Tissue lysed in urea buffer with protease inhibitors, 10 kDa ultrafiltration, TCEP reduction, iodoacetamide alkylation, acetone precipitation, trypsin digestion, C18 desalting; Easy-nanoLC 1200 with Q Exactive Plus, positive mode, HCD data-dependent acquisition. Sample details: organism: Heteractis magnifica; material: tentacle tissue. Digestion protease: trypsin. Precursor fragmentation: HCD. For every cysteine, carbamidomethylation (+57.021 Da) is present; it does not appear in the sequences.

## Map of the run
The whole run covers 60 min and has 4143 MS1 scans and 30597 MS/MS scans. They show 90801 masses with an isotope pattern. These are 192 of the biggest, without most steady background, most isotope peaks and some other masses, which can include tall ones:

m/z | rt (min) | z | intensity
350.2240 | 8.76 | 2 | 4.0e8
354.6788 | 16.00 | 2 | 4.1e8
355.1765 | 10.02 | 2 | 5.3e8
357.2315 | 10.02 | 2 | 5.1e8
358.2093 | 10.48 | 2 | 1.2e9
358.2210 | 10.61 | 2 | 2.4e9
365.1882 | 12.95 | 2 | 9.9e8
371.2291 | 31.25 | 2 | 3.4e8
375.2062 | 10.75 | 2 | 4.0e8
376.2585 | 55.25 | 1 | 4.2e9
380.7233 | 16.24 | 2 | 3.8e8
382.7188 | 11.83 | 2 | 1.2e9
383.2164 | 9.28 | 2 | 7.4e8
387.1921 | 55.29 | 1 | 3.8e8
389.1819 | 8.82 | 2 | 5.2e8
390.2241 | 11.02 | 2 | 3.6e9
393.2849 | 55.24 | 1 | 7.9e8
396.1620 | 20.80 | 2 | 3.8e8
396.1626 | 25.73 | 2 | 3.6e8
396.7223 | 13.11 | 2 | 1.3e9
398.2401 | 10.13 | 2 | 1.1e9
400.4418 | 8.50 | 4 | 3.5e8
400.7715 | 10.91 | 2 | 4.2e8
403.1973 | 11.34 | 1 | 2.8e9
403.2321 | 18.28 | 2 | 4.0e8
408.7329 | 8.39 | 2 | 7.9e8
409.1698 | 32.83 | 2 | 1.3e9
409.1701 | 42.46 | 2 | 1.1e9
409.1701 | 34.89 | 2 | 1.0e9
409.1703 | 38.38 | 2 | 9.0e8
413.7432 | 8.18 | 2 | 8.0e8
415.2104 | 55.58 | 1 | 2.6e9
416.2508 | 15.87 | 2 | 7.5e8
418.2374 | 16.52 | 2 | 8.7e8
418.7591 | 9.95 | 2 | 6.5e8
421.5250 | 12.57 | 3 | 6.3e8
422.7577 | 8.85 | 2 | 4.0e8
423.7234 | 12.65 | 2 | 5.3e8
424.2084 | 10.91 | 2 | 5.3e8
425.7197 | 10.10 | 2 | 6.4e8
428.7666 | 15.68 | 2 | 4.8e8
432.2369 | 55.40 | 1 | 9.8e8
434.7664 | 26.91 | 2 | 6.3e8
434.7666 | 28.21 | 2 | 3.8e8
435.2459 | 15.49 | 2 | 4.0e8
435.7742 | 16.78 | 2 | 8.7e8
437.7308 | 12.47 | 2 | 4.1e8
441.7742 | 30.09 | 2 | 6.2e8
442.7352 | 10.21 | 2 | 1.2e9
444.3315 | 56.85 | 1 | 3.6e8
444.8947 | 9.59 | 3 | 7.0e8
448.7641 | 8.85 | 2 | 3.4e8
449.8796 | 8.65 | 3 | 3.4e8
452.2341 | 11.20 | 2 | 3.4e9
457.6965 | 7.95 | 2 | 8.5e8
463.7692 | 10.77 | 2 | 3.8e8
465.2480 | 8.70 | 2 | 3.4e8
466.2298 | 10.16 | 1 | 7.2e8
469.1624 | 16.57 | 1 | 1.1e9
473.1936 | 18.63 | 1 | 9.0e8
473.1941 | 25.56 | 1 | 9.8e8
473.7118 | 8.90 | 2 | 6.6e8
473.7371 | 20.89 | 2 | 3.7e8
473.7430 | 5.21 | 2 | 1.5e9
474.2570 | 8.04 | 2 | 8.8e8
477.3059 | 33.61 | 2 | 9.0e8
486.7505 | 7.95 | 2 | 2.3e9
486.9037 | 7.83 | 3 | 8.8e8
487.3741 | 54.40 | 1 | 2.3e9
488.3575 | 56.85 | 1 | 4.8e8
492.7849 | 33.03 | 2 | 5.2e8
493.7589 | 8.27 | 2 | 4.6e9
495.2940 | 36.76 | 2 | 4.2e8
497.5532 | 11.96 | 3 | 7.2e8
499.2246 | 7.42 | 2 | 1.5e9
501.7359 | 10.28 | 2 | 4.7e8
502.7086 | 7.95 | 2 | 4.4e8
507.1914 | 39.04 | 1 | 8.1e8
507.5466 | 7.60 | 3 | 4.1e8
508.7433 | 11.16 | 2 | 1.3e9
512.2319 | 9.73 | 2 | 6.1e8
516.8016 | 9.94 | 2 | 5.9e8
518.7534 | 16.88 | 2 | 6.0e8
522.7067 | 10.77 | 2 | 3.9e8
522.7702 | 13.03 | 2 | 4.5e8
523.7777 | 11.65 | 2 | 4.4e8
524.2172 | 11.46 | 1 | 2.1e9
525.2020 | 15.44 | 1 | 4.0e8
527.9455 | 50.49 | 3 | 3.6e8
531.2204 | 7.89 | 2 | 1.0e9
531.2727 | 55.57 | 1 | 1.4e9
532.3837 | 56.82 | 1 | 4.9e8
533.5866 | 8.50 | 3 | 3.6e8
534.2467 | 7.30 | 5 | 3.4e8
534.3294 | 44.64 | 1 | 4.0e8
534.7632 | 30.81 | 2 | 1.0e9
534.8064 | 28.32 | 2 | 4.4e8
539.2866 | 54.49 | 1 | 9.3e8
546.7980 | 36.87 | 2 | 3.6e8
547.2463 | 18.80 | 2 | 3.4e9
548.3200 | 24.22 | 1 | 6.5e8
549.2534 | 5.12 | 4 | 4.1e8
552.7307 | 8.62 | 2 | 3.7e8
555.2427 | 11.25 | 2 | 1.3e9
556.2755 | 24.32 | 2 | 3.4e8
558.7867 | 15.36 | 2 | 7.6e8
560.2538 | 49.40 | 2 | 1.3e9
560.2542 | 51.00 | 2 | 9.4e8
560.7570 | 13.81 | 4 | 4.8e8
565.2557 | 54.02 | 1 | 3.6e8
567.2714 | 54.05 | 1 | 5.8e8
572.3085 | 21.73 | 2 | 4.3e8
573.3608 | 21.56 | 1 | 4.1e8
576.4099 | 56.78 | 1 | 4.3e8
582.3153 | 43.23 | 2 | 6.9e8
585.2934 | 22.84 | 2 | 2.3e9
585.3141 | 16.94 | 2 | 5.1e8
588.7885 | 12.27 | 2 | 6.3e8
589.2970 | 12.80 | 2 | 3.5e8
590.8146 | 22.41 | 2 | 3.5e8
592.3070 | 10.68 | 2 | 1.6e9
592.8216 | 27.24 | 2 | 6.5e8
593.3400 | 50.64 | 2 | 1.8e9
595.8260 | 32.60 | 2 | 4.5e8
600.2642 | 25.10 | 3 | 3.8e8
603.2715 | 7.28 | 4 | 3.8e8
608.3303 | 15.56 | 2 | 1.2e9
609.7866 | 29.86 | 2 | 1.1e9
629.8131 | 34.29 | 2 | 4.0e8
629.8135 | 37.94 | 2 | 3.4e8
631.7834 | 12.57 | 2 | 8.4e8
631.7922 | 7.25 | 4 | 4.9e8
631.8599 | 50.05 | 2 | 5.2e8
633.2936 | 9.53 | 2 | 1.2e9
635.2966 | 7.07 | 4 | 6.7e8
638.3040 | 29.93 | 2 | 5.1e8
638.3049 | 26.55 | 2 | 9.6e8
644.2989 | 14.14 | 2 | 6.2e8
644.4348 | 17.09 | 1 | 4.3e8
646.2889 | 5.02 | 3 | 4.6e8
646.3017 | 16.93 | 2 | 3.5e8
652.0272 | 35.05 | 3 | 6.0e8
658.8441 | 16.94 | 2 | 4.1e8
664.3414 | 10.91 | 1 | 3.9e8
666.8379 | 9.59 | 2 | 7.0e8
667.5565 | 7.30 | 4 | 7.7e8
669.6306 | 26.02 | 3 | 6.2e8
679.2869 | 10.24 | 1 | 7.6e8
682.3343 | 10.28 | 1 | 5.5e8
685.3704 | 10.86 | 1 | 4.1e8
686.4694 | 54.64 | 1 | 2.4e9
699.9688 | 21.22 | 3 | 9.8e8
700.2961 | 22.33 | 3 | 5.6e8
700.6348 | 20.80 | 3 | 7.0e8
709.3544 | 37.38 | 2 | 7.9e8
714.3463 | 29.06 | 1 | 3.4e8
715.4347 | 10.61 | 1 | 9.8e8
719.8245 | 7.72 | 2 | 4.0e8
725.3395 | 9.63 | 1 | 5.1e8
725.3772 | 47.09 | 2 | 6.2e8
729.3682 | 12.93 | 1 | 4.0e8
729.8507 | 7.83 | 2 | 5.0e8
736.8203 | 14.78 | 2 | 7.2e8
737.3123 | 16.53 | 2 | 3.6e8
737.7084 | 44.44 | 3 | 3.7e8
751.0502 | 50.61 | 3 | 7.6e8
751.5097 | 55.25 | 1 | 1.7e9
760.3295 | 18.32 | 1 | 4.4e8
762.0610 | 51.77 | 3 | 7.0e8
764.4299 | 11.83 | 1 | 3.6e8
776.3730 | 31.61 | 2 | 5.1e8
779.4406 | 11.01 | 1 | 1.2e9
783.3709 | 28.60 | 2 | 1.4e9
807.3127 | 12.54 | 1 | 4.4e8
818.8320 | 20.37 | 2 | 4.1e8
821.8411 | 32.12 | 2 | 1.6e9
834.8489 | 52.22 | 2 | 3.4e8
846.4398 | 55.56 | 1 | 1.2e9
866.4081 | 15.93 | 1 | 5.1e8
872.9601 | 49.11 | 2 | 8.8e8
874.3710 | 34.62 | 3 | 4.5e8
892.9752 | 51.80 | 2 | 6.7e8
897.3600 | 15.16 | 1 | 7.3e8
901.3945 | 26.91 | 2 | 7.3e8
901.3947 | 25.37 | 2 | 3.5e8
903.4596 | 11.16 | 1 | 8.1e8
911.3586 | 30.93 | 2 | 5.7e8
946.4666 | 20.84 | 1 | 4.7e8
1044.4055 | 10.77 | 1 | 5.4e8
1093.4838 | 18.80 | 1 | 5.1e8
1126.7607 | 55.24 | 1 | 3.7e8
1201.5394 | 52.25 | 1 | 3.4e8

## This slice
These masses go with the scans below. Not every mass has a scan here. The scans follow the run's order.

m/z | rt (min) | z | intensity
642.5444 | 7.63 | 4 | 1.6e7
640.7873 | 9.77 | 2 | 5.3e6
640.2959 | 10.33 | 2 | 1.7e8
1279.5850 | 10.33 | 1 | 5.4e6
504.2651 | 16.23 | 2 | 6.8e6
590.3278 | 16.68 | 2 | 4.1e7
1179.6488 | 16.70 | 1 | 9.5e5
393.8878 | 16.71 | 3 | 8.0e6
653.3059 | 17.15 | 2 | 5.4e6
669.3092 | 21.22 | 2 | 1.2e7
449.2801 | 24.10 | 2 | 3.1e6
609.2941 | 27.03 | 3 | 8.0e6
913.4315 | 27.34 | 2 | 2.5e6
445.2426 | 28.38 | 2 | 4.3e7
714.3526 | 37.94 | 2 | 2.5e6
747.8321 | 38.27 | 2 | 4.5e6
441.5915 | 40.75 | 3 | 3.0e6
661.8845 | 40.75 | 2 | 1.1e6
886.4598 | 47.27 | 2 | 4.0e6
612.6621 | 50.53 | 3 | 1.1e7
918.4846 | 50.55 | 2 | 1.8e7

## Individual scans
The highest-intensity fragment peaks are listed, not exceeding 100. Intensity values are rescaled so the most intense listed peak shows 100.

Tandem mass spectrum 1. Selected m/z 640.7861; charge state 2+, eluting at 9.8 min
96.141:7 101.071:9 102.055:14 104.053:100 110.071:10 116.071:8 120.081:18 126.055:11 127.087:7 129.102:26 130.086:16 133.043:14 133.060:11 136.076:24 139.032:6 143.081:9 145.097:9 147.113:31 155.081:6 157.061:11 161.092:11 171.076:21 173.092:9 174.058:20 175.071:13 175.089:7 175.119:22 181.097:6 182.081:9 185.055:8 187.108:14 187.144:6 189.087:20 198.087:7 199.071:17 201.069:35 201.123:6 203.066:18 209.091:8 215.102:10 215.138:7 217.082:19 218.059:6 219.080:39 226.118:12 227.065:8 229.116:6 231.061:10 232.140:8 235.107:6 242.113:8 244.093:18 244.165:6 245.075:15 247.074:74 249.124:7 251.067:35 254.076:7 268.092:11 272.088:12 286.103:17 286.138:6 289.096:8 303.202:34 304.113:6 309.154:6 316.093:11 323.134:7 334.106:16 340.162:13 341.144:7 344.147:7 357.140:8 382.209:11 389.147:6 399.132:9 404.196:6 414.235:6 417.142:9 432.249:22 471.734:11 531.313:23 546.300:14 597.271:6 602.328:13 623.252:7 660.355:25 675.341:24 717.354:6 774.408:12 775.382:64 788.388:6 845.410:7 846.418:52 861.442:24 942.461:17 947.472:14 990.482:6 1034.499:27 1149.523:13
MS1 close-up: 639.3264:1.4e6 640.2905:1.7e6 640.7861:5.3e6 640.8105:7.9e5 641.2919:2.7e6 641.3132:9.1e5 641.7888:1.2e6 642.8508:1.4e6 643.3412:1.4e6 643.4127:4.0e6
Labelled peaks: Imm-M (104.05), b2 (247.07), y7 (775.38), y8 (846.42), a2 (219.08), y3 (303.20), y1 (147.11), y10 (1034.50), y1-H2O (129.10), y6 (660.36), y5 (531.31), y4 (432.25), int DST-H2O (286.10), b3 (334.11), y1-NH3 (130.09), y9 (947.47), Imm-E (102.06), y11 (1149.52), b3-H2O (316.09), b4-H2O (417.14), int N[+0.9840]EV (344.15), y4-H2O (414.24), int VEG (286.14), int DST (304.11)
Rank 1: MDSTAN[+0.9840]EVEGVK (confident, 99%)

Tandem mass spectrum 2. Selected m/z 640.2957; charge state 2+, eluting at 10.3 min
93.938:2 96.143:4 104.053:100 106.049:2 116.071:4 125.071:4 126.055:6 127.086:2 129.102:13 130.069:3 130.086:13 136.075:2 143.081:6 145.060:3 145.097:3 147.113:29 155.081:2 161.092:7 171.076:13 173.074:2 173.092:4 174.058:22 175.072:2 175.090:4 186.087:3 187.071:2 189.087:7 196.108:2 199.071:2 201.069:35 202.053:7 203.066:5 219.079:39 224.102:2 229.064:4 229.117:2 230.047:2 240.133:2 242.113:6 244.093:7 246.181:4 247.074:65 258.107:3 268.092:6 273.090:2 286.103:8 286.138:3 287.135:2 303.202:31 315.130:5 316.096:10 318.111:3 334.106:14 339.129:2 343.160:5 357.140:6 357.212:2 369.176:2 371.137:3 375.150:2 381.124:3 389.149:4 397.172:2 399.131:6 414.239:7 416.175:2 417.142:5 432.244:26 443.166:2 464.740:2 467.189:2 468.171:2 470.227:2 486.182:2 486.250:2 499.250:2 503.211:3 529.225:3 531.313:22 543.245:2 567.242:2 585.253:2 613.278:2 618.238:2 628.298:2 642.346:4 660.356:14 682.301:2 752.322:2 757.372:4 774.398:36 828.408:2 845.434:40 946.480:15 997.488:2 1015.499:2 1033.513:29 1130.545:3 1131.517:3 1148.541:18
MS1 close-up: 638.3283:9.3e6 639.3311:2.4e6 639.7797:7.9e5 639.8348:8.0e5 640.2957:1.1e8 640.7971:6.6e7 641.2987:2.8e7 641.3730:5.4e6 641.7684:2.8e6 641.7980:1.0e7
Relative to scan 1, this peptide measures about 0.98 Da lighter. Recurring here: scan 1's b2, b3, y1, y3, y4, y5 and y6. Shifted by that mass: that scan's y7 to 774.40, y8 to 845.43, y9 to 946.48, y10 to 1033.51, y11 to 1148.54.
Labelled peaks: Imm-M (104.05), b2 (247.07), y8 (845.43), a2 (219.08), y7 (774.40), y3 (303.20), y10 (1033.51), y1 (147.11), y4 (432.24), y5 (531.31), y11 (1148.54), y9 (946.48), y6 (660.36), b3 (334.11), int ST-H2O (171.08), y1-NH3 (130.09), y1-H2O (129.10), b3-H2O (316.10), int ST-CO (161.09), int ST (189.09), int NE (244.09), b4-H2O (417.14), int ANE (315.13), int NEV (343.16), int DS (203.07), int TA (173.09), y2 (246.18), y7-NH3 (757.37), y6-H2O (642.35), b2-H2O (229.06), int AN (186.09), int VEG (286.14), int TA-CO (145.10), y11-NH3 (1131.52), y9-H2O^2+ (464.74), int TANE (416.18), int EV (229.12), int DSTA (375.15), y10-H2O (1015.50), y8-NH3 (828.41), int EG (187.07), int DS-CO (175.07), int TA-H2O (155.08), int TAN (287.14)
Rank 1: MDSTANEVEGVK (confident, 99%)

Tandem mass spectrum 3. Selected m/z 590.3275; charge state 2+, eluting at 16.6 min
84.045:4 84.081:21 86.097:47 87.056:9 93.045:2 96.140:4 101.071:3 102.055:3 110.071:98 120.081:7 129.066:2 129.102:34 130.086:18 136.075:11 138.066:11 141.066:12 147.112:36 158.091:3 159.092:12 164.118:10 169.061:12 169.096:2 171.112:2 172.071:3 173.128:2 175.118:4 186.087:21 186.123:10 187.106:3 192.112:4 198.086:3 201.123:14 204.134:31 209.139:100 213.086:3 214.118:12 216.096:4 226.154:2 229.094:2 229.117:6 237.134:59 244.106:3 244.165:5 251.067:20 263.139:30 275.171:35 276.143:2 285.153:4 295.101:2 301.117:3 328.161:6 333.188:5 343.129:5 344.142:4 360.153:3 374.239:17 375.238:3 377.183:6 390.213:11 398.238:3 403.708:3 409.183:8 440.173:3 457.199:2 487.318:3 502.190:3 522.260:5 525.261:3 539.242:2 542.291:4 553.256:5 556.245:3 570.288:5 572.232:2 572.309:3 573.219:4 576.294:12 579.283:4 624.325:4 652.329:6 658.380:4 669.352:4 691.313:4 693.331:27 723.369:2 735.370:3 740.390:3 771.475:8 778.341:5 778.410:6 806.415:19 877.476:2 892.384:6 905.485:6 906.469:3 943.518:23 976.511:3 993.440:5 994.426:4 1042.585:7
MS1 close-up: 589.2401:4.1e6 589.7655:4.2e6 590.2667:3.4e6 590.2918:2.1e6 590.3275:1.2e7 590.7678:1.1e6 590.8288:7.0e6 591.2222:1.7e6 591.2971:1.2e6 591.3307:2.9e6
Labelled peaks: a2 (209.14), Imm-H (110.07), b2 (237.13), Imm-L/I (86.10), y1 (147.11), y3 (275.17), y1-H2O (129.10), y2 (204.13), b7 (693.33), y10 (943.52), Imm-K-NH3 (84.08), b8 (806.42), y1-NH3 (130.09), y4 (374.24), int DL-CO (201.12), y2-H2O (186.12), Imm-N (87.06), b4 (409.18), y8 (771.48), y11 (1042.59), b9 (905.49), int DL (229.12), b5 (522.26), int LGN (285.15), y7 (658.38), b6 (579.28), int AG-CO (101.07), b8^2+ (403.71), int GN (172.07), y2-NH3 (187.11), b10 (976.51), int LGNI (398.24), y5 (487.32), b3-H2O (276.14), int AG (129.07), int LG (171.11)
Rank 1: HVGDLGNIVAGK (confident, 99%)

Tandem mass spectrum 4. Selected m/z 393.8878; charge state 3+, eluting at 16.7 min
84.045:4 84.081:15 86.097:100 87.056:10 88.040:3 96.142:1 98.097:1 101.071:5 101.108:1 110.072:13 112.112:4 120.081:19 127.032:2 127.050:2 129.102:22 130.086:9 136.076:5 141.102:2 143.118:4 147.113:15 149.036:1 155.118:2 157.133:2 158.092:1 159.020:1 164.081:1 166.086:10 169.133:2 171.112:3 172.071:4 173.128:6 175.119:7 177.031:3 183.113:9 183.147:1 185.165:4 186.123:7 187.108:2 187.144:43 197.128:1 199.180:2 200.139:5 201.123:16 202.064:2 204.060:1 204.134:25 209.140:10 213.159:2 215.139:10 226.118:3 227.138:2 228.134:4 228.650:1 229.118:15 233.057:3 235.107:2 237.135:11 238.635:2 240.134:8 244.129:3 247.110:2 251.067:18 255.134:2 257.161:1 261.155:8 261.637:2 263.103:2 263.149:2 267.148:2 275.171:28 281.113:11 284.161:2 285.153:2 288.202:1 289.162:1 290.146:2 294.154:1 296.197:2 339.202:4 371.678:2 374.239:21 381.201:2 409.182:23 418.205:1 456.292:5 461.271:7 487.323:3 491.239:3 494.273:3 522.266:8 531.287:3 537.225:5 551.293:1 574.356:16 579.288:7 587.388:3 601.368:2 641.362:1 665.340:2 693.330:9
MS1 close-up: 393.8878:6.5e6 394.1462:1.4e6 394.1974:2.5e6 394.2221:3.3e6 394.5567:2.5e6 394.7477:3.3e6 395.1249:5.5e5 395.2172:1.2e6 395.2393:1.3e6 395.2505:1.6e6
Same neutral mass as scan 3, at another charge and at about the same time. Shared peaks include scan 3's b5, b6, b7, y1, y2, y3, y4 and y5.
Labelled peaks: Imm-L/I (86.10), y3 (275.17), y2 (204.13), b4 (409.18), y1-H2O (129.10), y4 (374.24), int DL-CO (201.12), y1 (147.11), int DL (229.12), Imm-K-NH3 (84.08), Imm-H (110.07), b2 (237.14), Imm-N (87.06), a2 (209.14), b7 (693.33), y1-NH3 (130.09), b5 (522.27), y2-H2O (186.12), b6 (579.29), int NI-CO (200.14), int NI (228.13), int LG-CO (143.12), int IV-CO (185.17), int GN (172.07), y5 (487.32), Imm-D (88.04), int LG (171.11), a5 (494.27), y2-NH3 (187.11), int LGN (285.15), int IV (213.16), b6^2+ (290.15), y6 (601.37), a7 (665.34), b5^2+ (261.64), Imm-K (101.11), y3-H2O (257.16), a6 (551.29), b3 (294.15), y7-NH3 (641.36)
Rank 1: HVGDLGNIVAGK (confident, 99%)

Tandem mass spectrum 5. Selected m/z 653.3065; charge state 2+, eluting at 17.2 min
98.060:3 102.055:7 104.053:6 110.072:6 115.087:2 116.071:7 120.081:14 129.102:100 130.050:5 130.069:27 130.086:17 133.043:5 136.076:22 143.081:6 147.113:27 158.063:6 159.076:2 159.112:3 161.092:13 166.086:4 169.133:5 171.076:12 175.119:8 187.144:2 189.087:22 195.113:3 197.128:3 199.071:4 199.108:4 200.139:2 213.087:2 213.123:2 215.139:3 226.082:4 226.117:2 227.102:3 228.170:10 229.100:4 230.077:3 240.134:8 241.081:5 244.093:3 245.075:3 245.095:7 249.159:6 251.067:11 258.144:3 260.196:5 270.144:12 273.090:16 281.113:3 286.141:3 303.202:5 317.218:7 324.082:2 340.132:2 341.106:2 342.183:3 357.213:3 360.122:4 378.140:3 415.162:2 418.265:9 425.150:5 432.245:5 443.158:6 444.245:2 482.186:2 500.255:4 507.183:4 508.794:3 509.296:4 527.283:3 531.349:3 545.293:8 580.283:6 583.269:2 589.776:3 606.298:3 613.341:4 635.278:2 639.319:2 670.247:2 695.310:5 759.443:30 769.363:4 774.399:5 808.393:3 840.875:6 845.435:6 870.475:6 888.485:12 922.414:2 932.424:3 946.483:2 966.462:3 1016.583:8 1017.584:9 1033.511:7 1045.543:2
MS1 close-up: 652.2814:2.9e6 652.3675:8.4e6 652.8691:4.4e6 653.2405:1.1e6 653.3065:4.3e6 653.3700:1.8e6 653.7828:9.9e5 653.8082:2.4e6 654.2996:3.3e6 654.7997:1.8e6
Against scan 2, this peptide measures about 26.02 Da heavier. Shared peaks include that scan's y1, y3, y4, y7, y8, y9 and y10. Shifted by that mass: scan 2's b2 to 273.09, b3 to 360.12.
Labelled peaks: y1-H2O (129.10), y1 (147.11), a1 (130.07), y1-NH3 (130.09), b2 (273.09), y2-H2O (228.17), a2 (245.10), Imm-E (102.06), y10 (1033.51), b4-H2O (443.16), b1 (158.06), Imm-M (104.05), y8 (845.44), y7 (774.40), y3 (303.20), y4 (432.25), b3 (360.12), int VEG (286.14), y9 (946.48)
Rank 1: [+26.0157]-MDSTANEVEGVK (probable, 90%)

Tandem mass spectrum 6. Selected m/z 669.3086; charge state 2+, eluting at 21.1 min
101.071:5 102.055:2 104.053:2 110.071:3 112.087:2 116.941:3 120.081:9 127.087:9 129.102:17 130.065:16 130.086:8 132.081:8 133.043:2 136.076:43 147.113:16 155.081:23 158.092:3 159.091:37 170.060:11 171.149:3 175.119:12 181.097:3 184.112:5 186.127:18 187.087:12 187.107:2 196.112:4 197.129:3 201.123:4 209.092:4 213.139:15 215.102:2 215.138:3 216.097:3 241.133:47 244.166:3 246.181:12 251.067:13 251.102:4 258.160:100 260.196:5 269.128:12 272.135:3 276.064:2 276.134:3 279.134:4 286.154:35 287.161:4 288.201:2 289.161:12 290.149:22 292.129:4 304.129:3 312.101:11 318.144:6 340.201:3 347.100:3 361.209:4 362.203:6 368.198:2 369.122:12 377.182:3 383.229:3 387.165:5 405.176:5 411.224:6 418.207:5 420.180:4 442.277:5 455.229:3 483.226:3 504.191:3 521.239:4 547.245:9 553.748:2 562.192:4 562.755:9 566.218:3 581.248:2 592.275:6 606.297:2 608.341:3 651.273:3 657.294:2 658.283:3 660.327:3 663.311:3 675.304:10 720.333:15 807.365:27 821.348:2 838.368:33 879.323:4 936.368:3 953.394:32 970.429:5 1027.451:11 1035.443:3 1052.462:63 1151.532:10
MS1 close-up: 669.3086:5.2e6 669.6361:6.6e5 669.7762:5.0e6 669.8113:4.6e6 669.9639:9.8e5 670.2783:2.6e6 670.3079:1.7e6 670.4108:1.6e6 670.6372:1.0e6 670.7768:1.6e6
Labelled peaks: a2 (258.16), y8 (1052.46), Imm-Y (136.08), Imm-W (159.09), b2 (286.15), y6 (838.37), y7 (953.39), y1 (175.12), y2 (289.16), y5 (675.30), y9 (1151.53), y4 (547.25), y3 (418.21), Imm-Q (101.07), int YQ (292.13), y7-NH3 (936.37), b5 (663.31), y2-NH3 (272.14), y8-NH3 (1035.44), y5-NH3 (658.28), y1-NH3 (158.09), Imm-E (102.06), int VD-CO (187.11), int VD (215.10), Imm-R-NH3 (112.09), y5-H2O (657.29), y6-NH3 (821.35)
Rank 1: WVVDYQEENR (confident, 99%)

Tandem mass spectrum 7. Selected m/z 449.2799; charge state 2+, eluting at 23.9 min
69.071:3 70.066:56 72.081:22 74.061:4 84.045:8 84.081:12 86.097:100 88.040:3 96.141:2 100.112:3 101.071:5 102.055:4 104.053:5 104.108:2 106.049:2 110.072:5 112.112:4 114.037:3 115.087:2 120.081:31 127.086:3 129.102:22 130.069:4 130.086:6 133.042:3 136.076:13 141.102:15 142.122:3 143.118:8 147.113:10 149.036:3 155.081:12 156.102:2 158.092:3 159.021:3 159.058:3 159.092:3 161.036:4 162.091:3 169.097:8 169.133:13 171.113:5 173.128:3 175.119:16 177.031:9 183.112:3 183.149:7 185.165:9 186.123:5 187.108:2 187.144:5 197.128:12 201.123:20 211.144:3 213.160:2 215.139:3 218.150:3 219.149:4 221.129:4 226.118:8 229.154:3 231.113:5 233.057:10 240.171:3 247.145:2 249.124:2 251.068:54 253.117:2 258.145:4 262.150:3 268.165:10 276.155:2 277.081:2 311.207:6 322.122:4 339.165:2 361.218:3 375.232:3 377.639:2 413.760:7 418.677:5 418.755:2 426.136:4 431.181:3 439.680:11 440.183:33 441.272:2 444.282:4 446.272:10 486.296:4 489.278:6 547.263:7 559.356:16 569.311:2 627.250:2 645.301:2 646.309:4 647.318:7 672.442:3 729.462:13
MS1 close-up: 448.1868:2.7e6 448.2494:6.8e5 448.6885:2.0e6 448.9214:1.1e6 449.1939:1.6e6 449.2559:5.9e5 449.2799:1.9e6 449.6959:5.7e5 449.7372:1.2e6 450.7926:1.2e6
Labelled peaks: Imm-L/I (86.10), Imm-P (70.07), y1 (175.12), y5 (559.36), a2 (141.10), y7 (729.46), int PGI (268.17), y4 (446.27), b2 (169.10), b3 (226.12), y8^2+ (413.76), y6 (672.44), y1-NH3 (158.09), y3 (375.23)
Rank 1: APGIIASLR (probable, 95%)

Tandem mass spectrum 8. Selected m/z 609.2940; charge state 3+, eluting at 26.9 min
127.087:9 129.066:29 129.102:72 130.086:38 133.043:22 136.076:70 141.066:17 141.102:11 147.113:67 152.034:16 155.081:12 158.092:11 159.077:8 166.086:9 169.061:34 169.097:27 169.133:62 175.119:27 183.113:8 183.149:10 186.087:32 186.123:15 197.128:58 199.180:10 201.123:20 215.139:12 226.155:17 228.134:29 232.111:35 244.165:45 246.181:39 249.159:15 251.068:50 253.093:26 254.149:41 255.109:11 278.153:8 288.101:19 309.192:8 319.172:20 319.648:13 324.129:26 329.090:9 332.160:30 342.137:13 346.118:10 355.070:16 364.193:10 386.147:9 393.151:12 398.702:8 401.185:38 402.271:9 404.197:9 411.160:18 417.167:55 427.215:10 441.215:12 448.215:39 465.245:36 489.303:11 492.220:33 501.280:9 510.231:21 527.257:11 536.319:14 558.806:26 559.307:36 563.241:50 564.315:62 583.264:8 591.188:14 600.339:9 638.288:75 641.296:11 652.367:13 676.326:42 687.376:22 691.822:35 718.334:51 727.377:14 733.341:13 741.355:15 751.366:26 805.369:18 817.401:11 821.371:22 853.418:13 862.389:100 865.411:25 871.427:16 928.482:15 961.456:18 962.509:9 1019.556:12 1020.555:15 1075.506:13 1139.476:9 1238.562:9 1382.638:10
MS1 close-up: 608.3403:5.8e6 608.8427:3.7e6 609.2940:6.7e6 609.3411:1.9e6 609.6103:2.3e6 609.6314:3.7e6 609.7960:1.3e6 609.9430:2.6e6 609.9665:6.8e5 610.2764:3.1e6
Labelled peaks: nothing assigned
Rank 1: none found

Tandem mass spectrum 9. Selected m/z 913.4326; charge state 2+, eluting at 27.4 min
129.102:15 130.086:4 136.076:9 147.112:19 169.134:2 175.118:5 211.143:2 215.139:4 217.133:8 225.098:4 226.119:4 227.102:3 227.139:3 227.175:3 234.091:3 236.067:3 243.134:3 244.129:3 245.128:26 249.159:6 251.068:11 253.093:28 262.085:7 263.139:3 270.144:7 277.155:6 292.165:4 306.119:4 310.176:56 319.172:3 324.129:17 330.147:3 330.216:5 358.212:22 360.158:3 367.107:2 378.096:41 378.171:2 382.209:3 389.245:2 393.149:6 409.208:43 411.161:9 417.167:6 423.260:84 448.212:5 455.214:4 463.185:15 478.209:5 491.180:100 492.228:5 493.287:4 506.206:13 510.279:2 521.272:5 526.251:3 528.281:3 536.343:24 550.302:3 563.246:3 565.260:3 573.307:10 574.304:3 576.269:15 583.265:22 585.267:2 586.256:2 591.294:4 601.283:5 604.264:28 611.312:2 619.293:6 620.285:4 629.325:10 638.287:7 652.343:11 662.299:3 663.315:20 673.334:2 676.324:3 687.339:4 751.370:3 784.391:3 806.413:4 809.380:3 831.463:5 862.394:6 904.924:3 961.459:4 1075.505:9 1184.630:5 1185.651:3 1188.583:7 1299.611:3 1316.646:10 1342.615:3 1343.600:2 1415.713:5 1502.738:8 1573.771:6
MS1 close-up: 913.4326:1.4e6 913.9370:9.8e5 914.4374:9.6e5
Labelled peaks: nothing assigned
Rank 1: no peptide assigned

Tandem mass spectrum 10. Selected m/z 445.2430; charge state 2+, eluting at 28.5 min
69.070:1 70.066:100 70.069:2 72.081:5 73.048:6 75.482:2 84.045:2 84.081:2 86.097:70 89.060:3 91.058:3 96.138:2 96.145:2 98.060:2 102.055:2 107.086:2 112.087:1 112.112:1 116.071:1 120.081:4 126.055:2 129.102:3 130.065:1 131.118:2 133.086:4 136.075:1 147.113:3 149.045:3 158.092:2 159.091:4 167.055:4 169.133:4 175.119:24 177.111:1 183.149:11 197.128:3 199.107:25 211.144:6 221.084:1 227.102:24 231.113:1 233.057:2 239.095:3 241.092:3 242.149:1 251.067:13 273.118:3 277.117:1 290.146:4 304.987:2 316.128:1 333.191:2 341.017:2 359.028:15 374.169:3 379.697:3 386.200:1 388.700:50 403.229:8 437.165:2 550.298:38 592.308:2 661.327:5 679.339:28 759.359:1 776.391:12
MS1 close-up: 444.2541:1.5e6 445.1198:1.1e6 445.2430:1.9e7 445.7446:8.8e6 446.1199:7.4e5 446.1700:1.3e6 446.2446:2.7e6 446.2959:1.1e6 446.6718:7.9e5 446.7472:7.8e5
Labelled peaks: Imm-P (70.07), Imm-L/I (86.10), y4 (550.30), y5 (679.34), y1 (175.12), a2 (183.15), b2 (211.14), y5-H2O (661.33), Imm-F (120.08), Imm-E-H2O (84.05), Imm-E (102.06), y1-NH3 (158.09), Imm-R-NH3 (112.09)
Rank 1: PIEDLFR (possible, 60%)

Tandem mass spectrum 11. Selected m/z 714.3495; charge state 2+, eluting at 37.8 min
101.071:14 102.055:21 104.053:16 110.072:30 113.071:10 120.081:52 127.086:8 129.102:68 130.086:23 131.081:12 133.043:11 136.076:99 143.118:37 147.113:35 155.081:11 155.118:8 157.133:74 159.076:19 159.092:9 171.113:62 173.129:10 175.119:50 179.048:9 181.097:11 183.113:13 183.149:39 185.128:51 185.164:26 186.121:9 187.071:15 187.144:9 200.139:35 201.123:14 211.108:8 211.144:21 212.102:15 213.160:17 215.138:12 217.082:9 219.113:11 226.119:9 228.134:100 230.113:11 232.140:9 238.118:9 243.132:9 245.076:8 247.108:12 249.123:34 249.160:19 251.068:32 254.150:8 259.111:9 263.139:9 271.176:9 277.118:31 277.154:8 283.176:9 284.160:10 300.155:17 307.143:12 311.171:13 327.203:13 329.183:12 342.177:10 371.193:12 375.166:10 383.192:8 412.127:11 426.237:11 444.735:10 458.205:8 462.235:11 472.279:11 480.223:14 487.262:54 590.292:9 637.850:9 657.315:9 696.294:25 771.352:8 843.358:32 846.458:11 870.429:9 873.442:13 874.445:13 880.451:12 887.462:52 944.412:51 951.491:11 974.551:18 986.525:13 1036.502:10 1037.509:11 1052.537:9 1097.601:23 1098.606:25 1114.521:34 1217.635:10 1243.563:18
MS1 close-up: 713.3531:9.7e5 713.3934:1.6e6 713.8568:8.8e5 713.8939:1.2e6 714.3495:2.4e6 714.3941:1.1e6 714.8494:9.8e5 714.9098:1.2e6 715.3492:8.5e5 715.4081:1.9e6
Labelled peaks: a2 (157.13), Imm-F (120.08), b2 (185.13), y8 (944.41), y1 (175.12), y10 (1114.52), y7 (843.36), y6 (696.29), Imm-E (102.06), y11 (1243.56), int LEG (300.16), Imm-M (104.05), y4 (480.22), b4 (371.19)
Rank 1: ALEGLTFSESMSR (confident, 99%)

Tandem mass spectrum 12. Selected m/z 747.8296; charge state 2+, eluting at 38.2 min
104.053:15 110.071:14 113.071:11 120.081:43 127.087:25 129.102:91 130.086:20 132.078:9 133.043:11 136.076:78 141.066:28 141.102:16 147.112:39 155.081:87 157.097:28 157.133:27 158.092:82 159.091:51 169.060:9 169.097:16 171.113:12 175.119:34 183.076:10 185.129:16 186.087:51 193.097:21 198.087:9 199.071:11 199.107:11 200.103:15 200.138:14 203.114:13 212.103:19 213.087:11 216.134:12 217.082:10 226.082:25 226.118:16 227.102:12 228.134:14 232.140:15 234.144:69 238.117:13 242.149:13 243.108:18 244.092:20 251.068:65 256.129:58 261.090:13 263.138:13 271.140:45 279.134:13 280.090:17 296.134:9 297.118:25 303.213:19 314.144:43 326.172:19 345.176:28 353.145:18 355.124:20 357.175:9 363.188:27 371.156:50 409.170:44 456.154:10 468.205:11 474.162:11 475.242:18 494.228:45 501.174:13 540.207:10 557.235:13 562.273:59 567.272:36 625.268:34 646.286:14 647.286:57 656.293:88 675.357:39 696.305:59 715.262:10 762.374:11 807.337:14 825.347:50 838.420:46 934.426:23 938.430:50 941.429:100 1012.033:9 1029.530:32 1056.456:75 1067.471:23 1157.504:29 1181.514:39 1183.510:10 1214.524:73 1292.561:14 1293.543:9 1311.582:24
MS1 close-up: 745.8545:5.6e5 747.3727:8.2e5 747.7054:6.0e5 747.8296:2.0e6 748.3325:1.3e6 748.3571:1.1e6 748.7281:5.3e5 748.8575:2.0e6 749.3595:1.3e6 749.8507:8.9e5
Labelled peaks: y1-H2O (129.10), a2 (158.09), y2 (234.14), y6 (696.31), b2 (186.09), y8 (938.43), y7 (825.35), y4 (494.23), b3 (314.14), y10 (1181.51), y1 (147.11), y5 (625.27), y3-H2O (345.18), y3 (363.19), b3-NH3 (297.12), y9 (1067.47), y1-NH3 (130.09), Imm-M (104.05), y11-H2O^2+ (646.29), y7-H2O (807.34), b5 (557.24), y2-H2O (216.13), b5-NH3 (540.21), b3-H2O (296.13), int NEL (357.18), b2-NH3 (169.06)
Rank 1: NAQNELEAMMESK (confident, 99%)

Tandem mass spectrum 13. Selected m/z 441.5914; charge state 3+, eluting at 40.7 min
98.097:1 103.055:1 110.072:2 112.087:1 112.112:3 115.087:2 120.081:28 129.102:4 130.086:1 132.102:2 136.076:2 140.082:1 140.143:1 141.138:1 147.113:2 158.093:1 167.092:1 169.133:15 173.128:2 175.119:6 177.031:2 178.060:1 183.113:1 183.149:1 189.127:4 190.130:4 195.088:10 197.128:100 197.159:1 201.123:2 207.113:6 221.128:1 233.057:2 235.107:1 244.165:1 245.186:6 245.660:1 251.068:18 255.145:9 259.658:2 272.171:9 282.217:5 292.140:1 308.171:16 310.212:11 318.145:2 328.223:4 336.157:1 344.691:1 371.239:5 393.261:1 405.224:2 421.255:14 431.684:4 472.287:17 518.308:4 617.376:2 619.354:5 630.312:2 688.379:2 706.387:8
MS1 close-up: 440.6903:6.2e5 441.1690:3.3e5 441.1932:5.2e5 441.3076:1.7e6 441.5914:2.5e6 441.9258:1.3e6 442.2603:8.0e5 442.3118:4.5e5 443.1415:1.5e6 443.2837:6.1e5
Labelled peaks: Imm-F (120.08), y4 (472.29), b3 (308.17), b4 (421.26), int LPV (310.21), b2 (195.09), y2 (272.17), y2-NH3 (255.15), y6 (706.39), y1 (175.12), y5 (619.35), y3 (371.24), b5 (518.31), Imm-H (110.07), y6-H2O (688.38), b5^2+ (259.66), int SFT-H2O (318.15), b6 (617.38), y1-NH3 (158.09), a4 (393.26), a2 (167.09), int SFT (336.16), Imm-R-NH3 (112.09), y6-H2O^2+ (344.69)
Rank 1: GHILPVSFTVPR (confident, 99%)

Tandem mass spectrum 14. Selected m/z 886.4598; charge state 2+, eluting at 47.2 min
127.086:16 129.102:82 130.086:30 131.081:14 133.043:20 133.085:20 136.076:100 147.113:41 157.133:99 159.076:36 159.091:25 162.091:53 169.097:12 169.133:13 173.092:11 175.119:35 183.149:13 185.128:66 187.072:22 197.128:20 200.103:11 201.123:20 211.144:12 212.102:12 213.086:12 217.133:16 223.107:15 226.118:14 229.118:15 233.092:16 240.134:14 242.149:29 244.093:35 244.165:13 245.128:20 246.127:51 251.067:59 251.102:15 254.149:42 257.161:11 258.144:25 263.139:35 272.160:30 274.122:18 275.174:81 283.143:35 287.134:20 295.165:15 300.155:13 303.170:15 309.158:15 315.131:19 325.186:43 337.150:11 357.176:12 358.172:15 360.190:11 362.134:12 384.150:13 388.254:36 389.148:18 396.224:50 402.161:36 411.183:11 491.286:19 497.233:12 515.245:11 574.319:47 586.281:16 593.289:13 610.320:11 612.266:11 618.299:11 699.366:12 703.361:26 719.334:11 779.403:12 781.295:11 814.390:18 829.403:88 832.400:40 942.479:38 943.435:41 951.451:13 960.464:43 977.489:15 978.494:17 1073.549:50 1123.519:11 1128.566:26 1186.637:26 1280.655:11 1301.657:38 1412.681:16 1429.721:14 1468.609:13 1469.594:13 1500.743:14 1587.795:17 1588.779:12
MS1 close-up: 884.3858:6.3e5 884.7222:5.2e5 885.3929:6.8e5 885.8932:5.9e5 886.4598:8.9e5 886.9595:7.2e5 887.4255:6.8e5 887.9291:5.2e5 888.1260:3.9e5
Labelled peaks: a2 (157.13), y1-H2O (129.10), y2 (275.17), b2 (185.13), y9 (1073.55), y5 (574.32), b4-H2O (325.19), y8 (960.46), b3-H2O (254.15), y1 (147.11), y8-NH3 (943.44), y7 (832.40), y11 (1301.66), y3 (388.25), int SAQD (402.16), y1-NH3 (130.09), b3 (272.16), y10 (1186.64), y6 (703.36), y2-NH3 (258.14), int SAQ (287.13), int AQD (315.13), y7-H2O (814.39), y14 (1587.80), y12-NH3 (1412.68), b6 (586.28), y12 (1429.72), y13 (1500.74), int GEL (300.16), a3 (244.17), int QDL (357.18), b7 (699.37), y2-H2O (257.16)
Rank 1: AISAQDLLQEEGELQK (confident, 99%)

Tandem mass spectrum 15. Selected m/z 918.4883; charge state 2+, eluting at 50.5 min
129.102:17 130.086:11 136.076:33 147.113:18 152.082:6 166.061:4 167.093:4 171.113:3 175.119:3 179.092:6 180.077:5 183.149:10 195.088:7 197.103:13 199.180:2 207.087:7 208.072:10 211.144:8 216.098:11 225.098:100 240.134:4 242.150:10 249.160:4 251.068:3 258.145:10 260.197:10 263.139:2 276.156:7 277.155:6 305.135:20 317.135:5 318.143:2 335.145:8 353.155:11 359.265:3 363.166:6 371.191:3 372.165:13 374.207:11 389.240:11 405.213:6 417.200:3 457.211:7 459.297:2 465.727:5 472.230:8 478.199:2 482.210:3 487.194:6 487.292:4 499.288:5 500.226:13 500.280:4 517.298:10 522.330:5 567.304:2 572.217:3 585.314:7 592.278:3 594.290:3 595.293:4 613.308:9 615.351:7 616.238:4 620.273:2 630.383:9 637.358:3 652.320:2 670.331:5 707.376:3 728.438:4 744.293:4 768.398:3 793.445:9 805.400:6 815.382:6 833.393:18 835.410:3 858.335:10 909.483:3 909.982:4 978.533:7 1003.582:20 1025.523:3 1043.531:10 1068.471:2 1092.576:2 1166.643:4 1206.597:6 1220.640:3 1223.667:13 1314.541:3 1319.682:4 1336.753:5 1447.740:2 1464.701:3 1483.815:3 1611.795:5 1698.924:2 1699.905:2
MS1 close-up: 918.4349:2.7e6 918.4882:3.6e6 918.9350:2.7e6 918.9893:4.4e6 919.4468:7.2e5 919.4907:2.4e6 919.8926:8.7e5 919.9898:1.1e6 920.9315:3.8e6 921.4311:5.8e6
Labelled peaks: b2 (225.10), Imm-Y (136.08), y8 (1003.58), y1 (147.11), b7 (833.39), y1-H2O (129.10), a2 (197.10), b4 (500.23), y10 (1223.67), y3 (389.24), y1-NH3 (130.09), int SQ (216.10), int YPI (374.21), b3 (353.16), b9 (1043.53), y2-H2O (258.15), int LQ (242.15), int PI-CO (183.15), y4 (517.30), b5 (613.31), y6 (793.45), y5 (630.38), int PI (211.14), b3-H2O (335.15), a4 (472.23), y2 (276.16), b2-H2O (207.09), int PIYLQ (615.35), b8-NH3^2+ (457.21), a5 (585.31), a7 (805.40), b10 (1206.60), int SQF (363.17), int YLQ (405.21), b7-H2O (815.38), int IY (277.16), b8^2+ (465.73), b6 (670.33), y4-H2O (499.29), y11 (1336.75), b5-H2O (595.29), int IY-CO (249.16), int PIYLQL (728.44), prec-NH3^2+ (909.98), int PIYL (487.29), y9 (1166.64), b11 (1319.68), y12 (1483.82), prec-H2O^2+ (909.48), int IG (171.11), b4-H2O (482.21), b9-H2O (1025.52), int QLE (371.19), b7^2+ (417.20), y14 (1698.92), int GYP (318.14), b12 (1447.74), b6-H2O (652.32)
Rank 1: HSQFIGYPIYLQLEK (confident, 99%)

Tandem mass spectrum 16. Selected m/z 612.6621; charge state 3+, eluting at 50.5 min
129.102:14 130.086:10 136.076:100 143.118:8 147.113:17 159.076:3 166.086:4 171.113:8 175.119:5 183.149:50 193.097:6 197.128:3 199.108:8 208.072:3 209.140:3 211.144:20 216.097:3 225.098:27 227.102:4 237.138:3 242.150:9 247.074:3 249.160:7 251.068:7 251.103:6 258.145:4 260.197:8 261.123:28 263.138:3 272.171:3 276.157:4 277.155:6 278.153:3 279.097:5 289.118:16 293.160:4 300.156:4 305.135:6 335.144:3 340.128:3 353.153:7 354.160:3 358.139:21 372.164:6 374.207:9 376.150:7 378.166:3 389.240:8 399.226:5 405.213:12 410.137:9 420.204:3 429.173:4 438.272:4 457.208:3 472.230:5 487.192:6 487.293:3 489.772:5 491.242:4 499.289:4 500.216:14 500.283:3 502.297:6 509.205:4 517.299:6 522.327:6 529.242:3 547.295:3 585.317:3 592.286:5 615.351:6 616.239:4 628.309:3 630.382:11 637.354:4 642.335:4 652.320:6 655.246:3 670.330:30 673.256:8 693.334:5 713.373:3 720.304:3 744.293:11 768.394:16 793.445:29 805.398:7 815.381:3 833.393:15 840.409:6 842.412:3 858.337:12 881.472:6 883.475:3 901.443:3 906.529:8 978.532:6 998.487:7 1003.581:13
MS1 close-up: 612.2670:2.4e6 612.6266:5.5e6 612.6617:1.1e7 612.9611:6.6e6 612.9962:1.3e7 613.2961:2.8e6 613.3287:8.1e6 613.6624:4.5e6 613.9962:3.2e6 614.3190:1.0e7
The same neutral mass as scan 15, at another charge and at about the same time. The peaks in common include scan 15's b7, y1, y2, y3, y4, y5, y6 and y8.
Labelled peaks: Imm-Y (136.08), b6 (670.33), y6 (793.45), b2 (225.10), y1 (147.11), b7 (833.39), y1-H2O (129.10), y8 (1003.58), int YLQ (405.21), y5 (630.38), y1-NH3 (130.09), int YPI (374.21), y3 (389.24), y7 (906.53), b3 (353.15), a7 (805.40), b6-H2O (652.32), y4 (517.30), int PIYLQ (615.35), y8^2+ (502.30), y2-H2O (258.15), y2 (276.16), y4-H2O (499.29), a6 (642.34), b3-H2O (335.14), int PIYL (487.29), b7-H2O (815.38)
Rank 1: HSQFIGYPIYLQLEK (confident, 99%)

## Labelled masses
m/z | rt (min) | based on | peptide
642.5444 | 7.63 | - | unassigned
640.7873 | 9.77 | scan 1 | MDSTAN[+0.9840]EVEGVK
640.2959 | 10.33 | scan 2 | MDSTANEVEGVK
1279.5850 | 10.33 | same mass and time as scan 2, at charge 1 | MDSTANEVEGVK
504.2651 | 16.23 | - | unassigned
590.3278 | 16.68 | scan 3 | HVGDLGNIVAGK
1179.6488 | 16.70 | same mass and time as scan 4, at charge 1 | HVGDLGNIVAGK
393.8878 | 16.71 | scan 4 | HVGDLGNIVAGK
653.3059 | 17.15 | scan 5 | [+26.0157]-MDSTANEVEGVK
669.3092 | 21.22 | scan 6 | WVVDYQEENR
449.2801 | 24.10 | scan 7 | APGIIASLR
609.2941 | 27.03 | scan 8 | unassigned
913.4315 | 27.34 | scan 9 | unassigned
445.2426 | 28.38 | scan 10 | PIEDLFR (uncertain)
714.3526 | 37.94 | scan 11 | ALEGLTFSESMSR
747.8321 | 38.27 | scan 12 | NAQNELEAMMESK
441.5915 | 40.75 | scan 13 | GHILPVSFTVPR
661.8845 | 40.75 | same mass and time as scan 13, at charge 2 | GHILPVSFTVPR
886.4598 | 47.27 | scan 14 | AISAQDLLQEEGELQK
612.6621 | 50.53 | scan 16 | HSQFIGYPIYLQLEK
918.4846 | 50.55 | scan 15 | HSQFIGYPIYLQLEK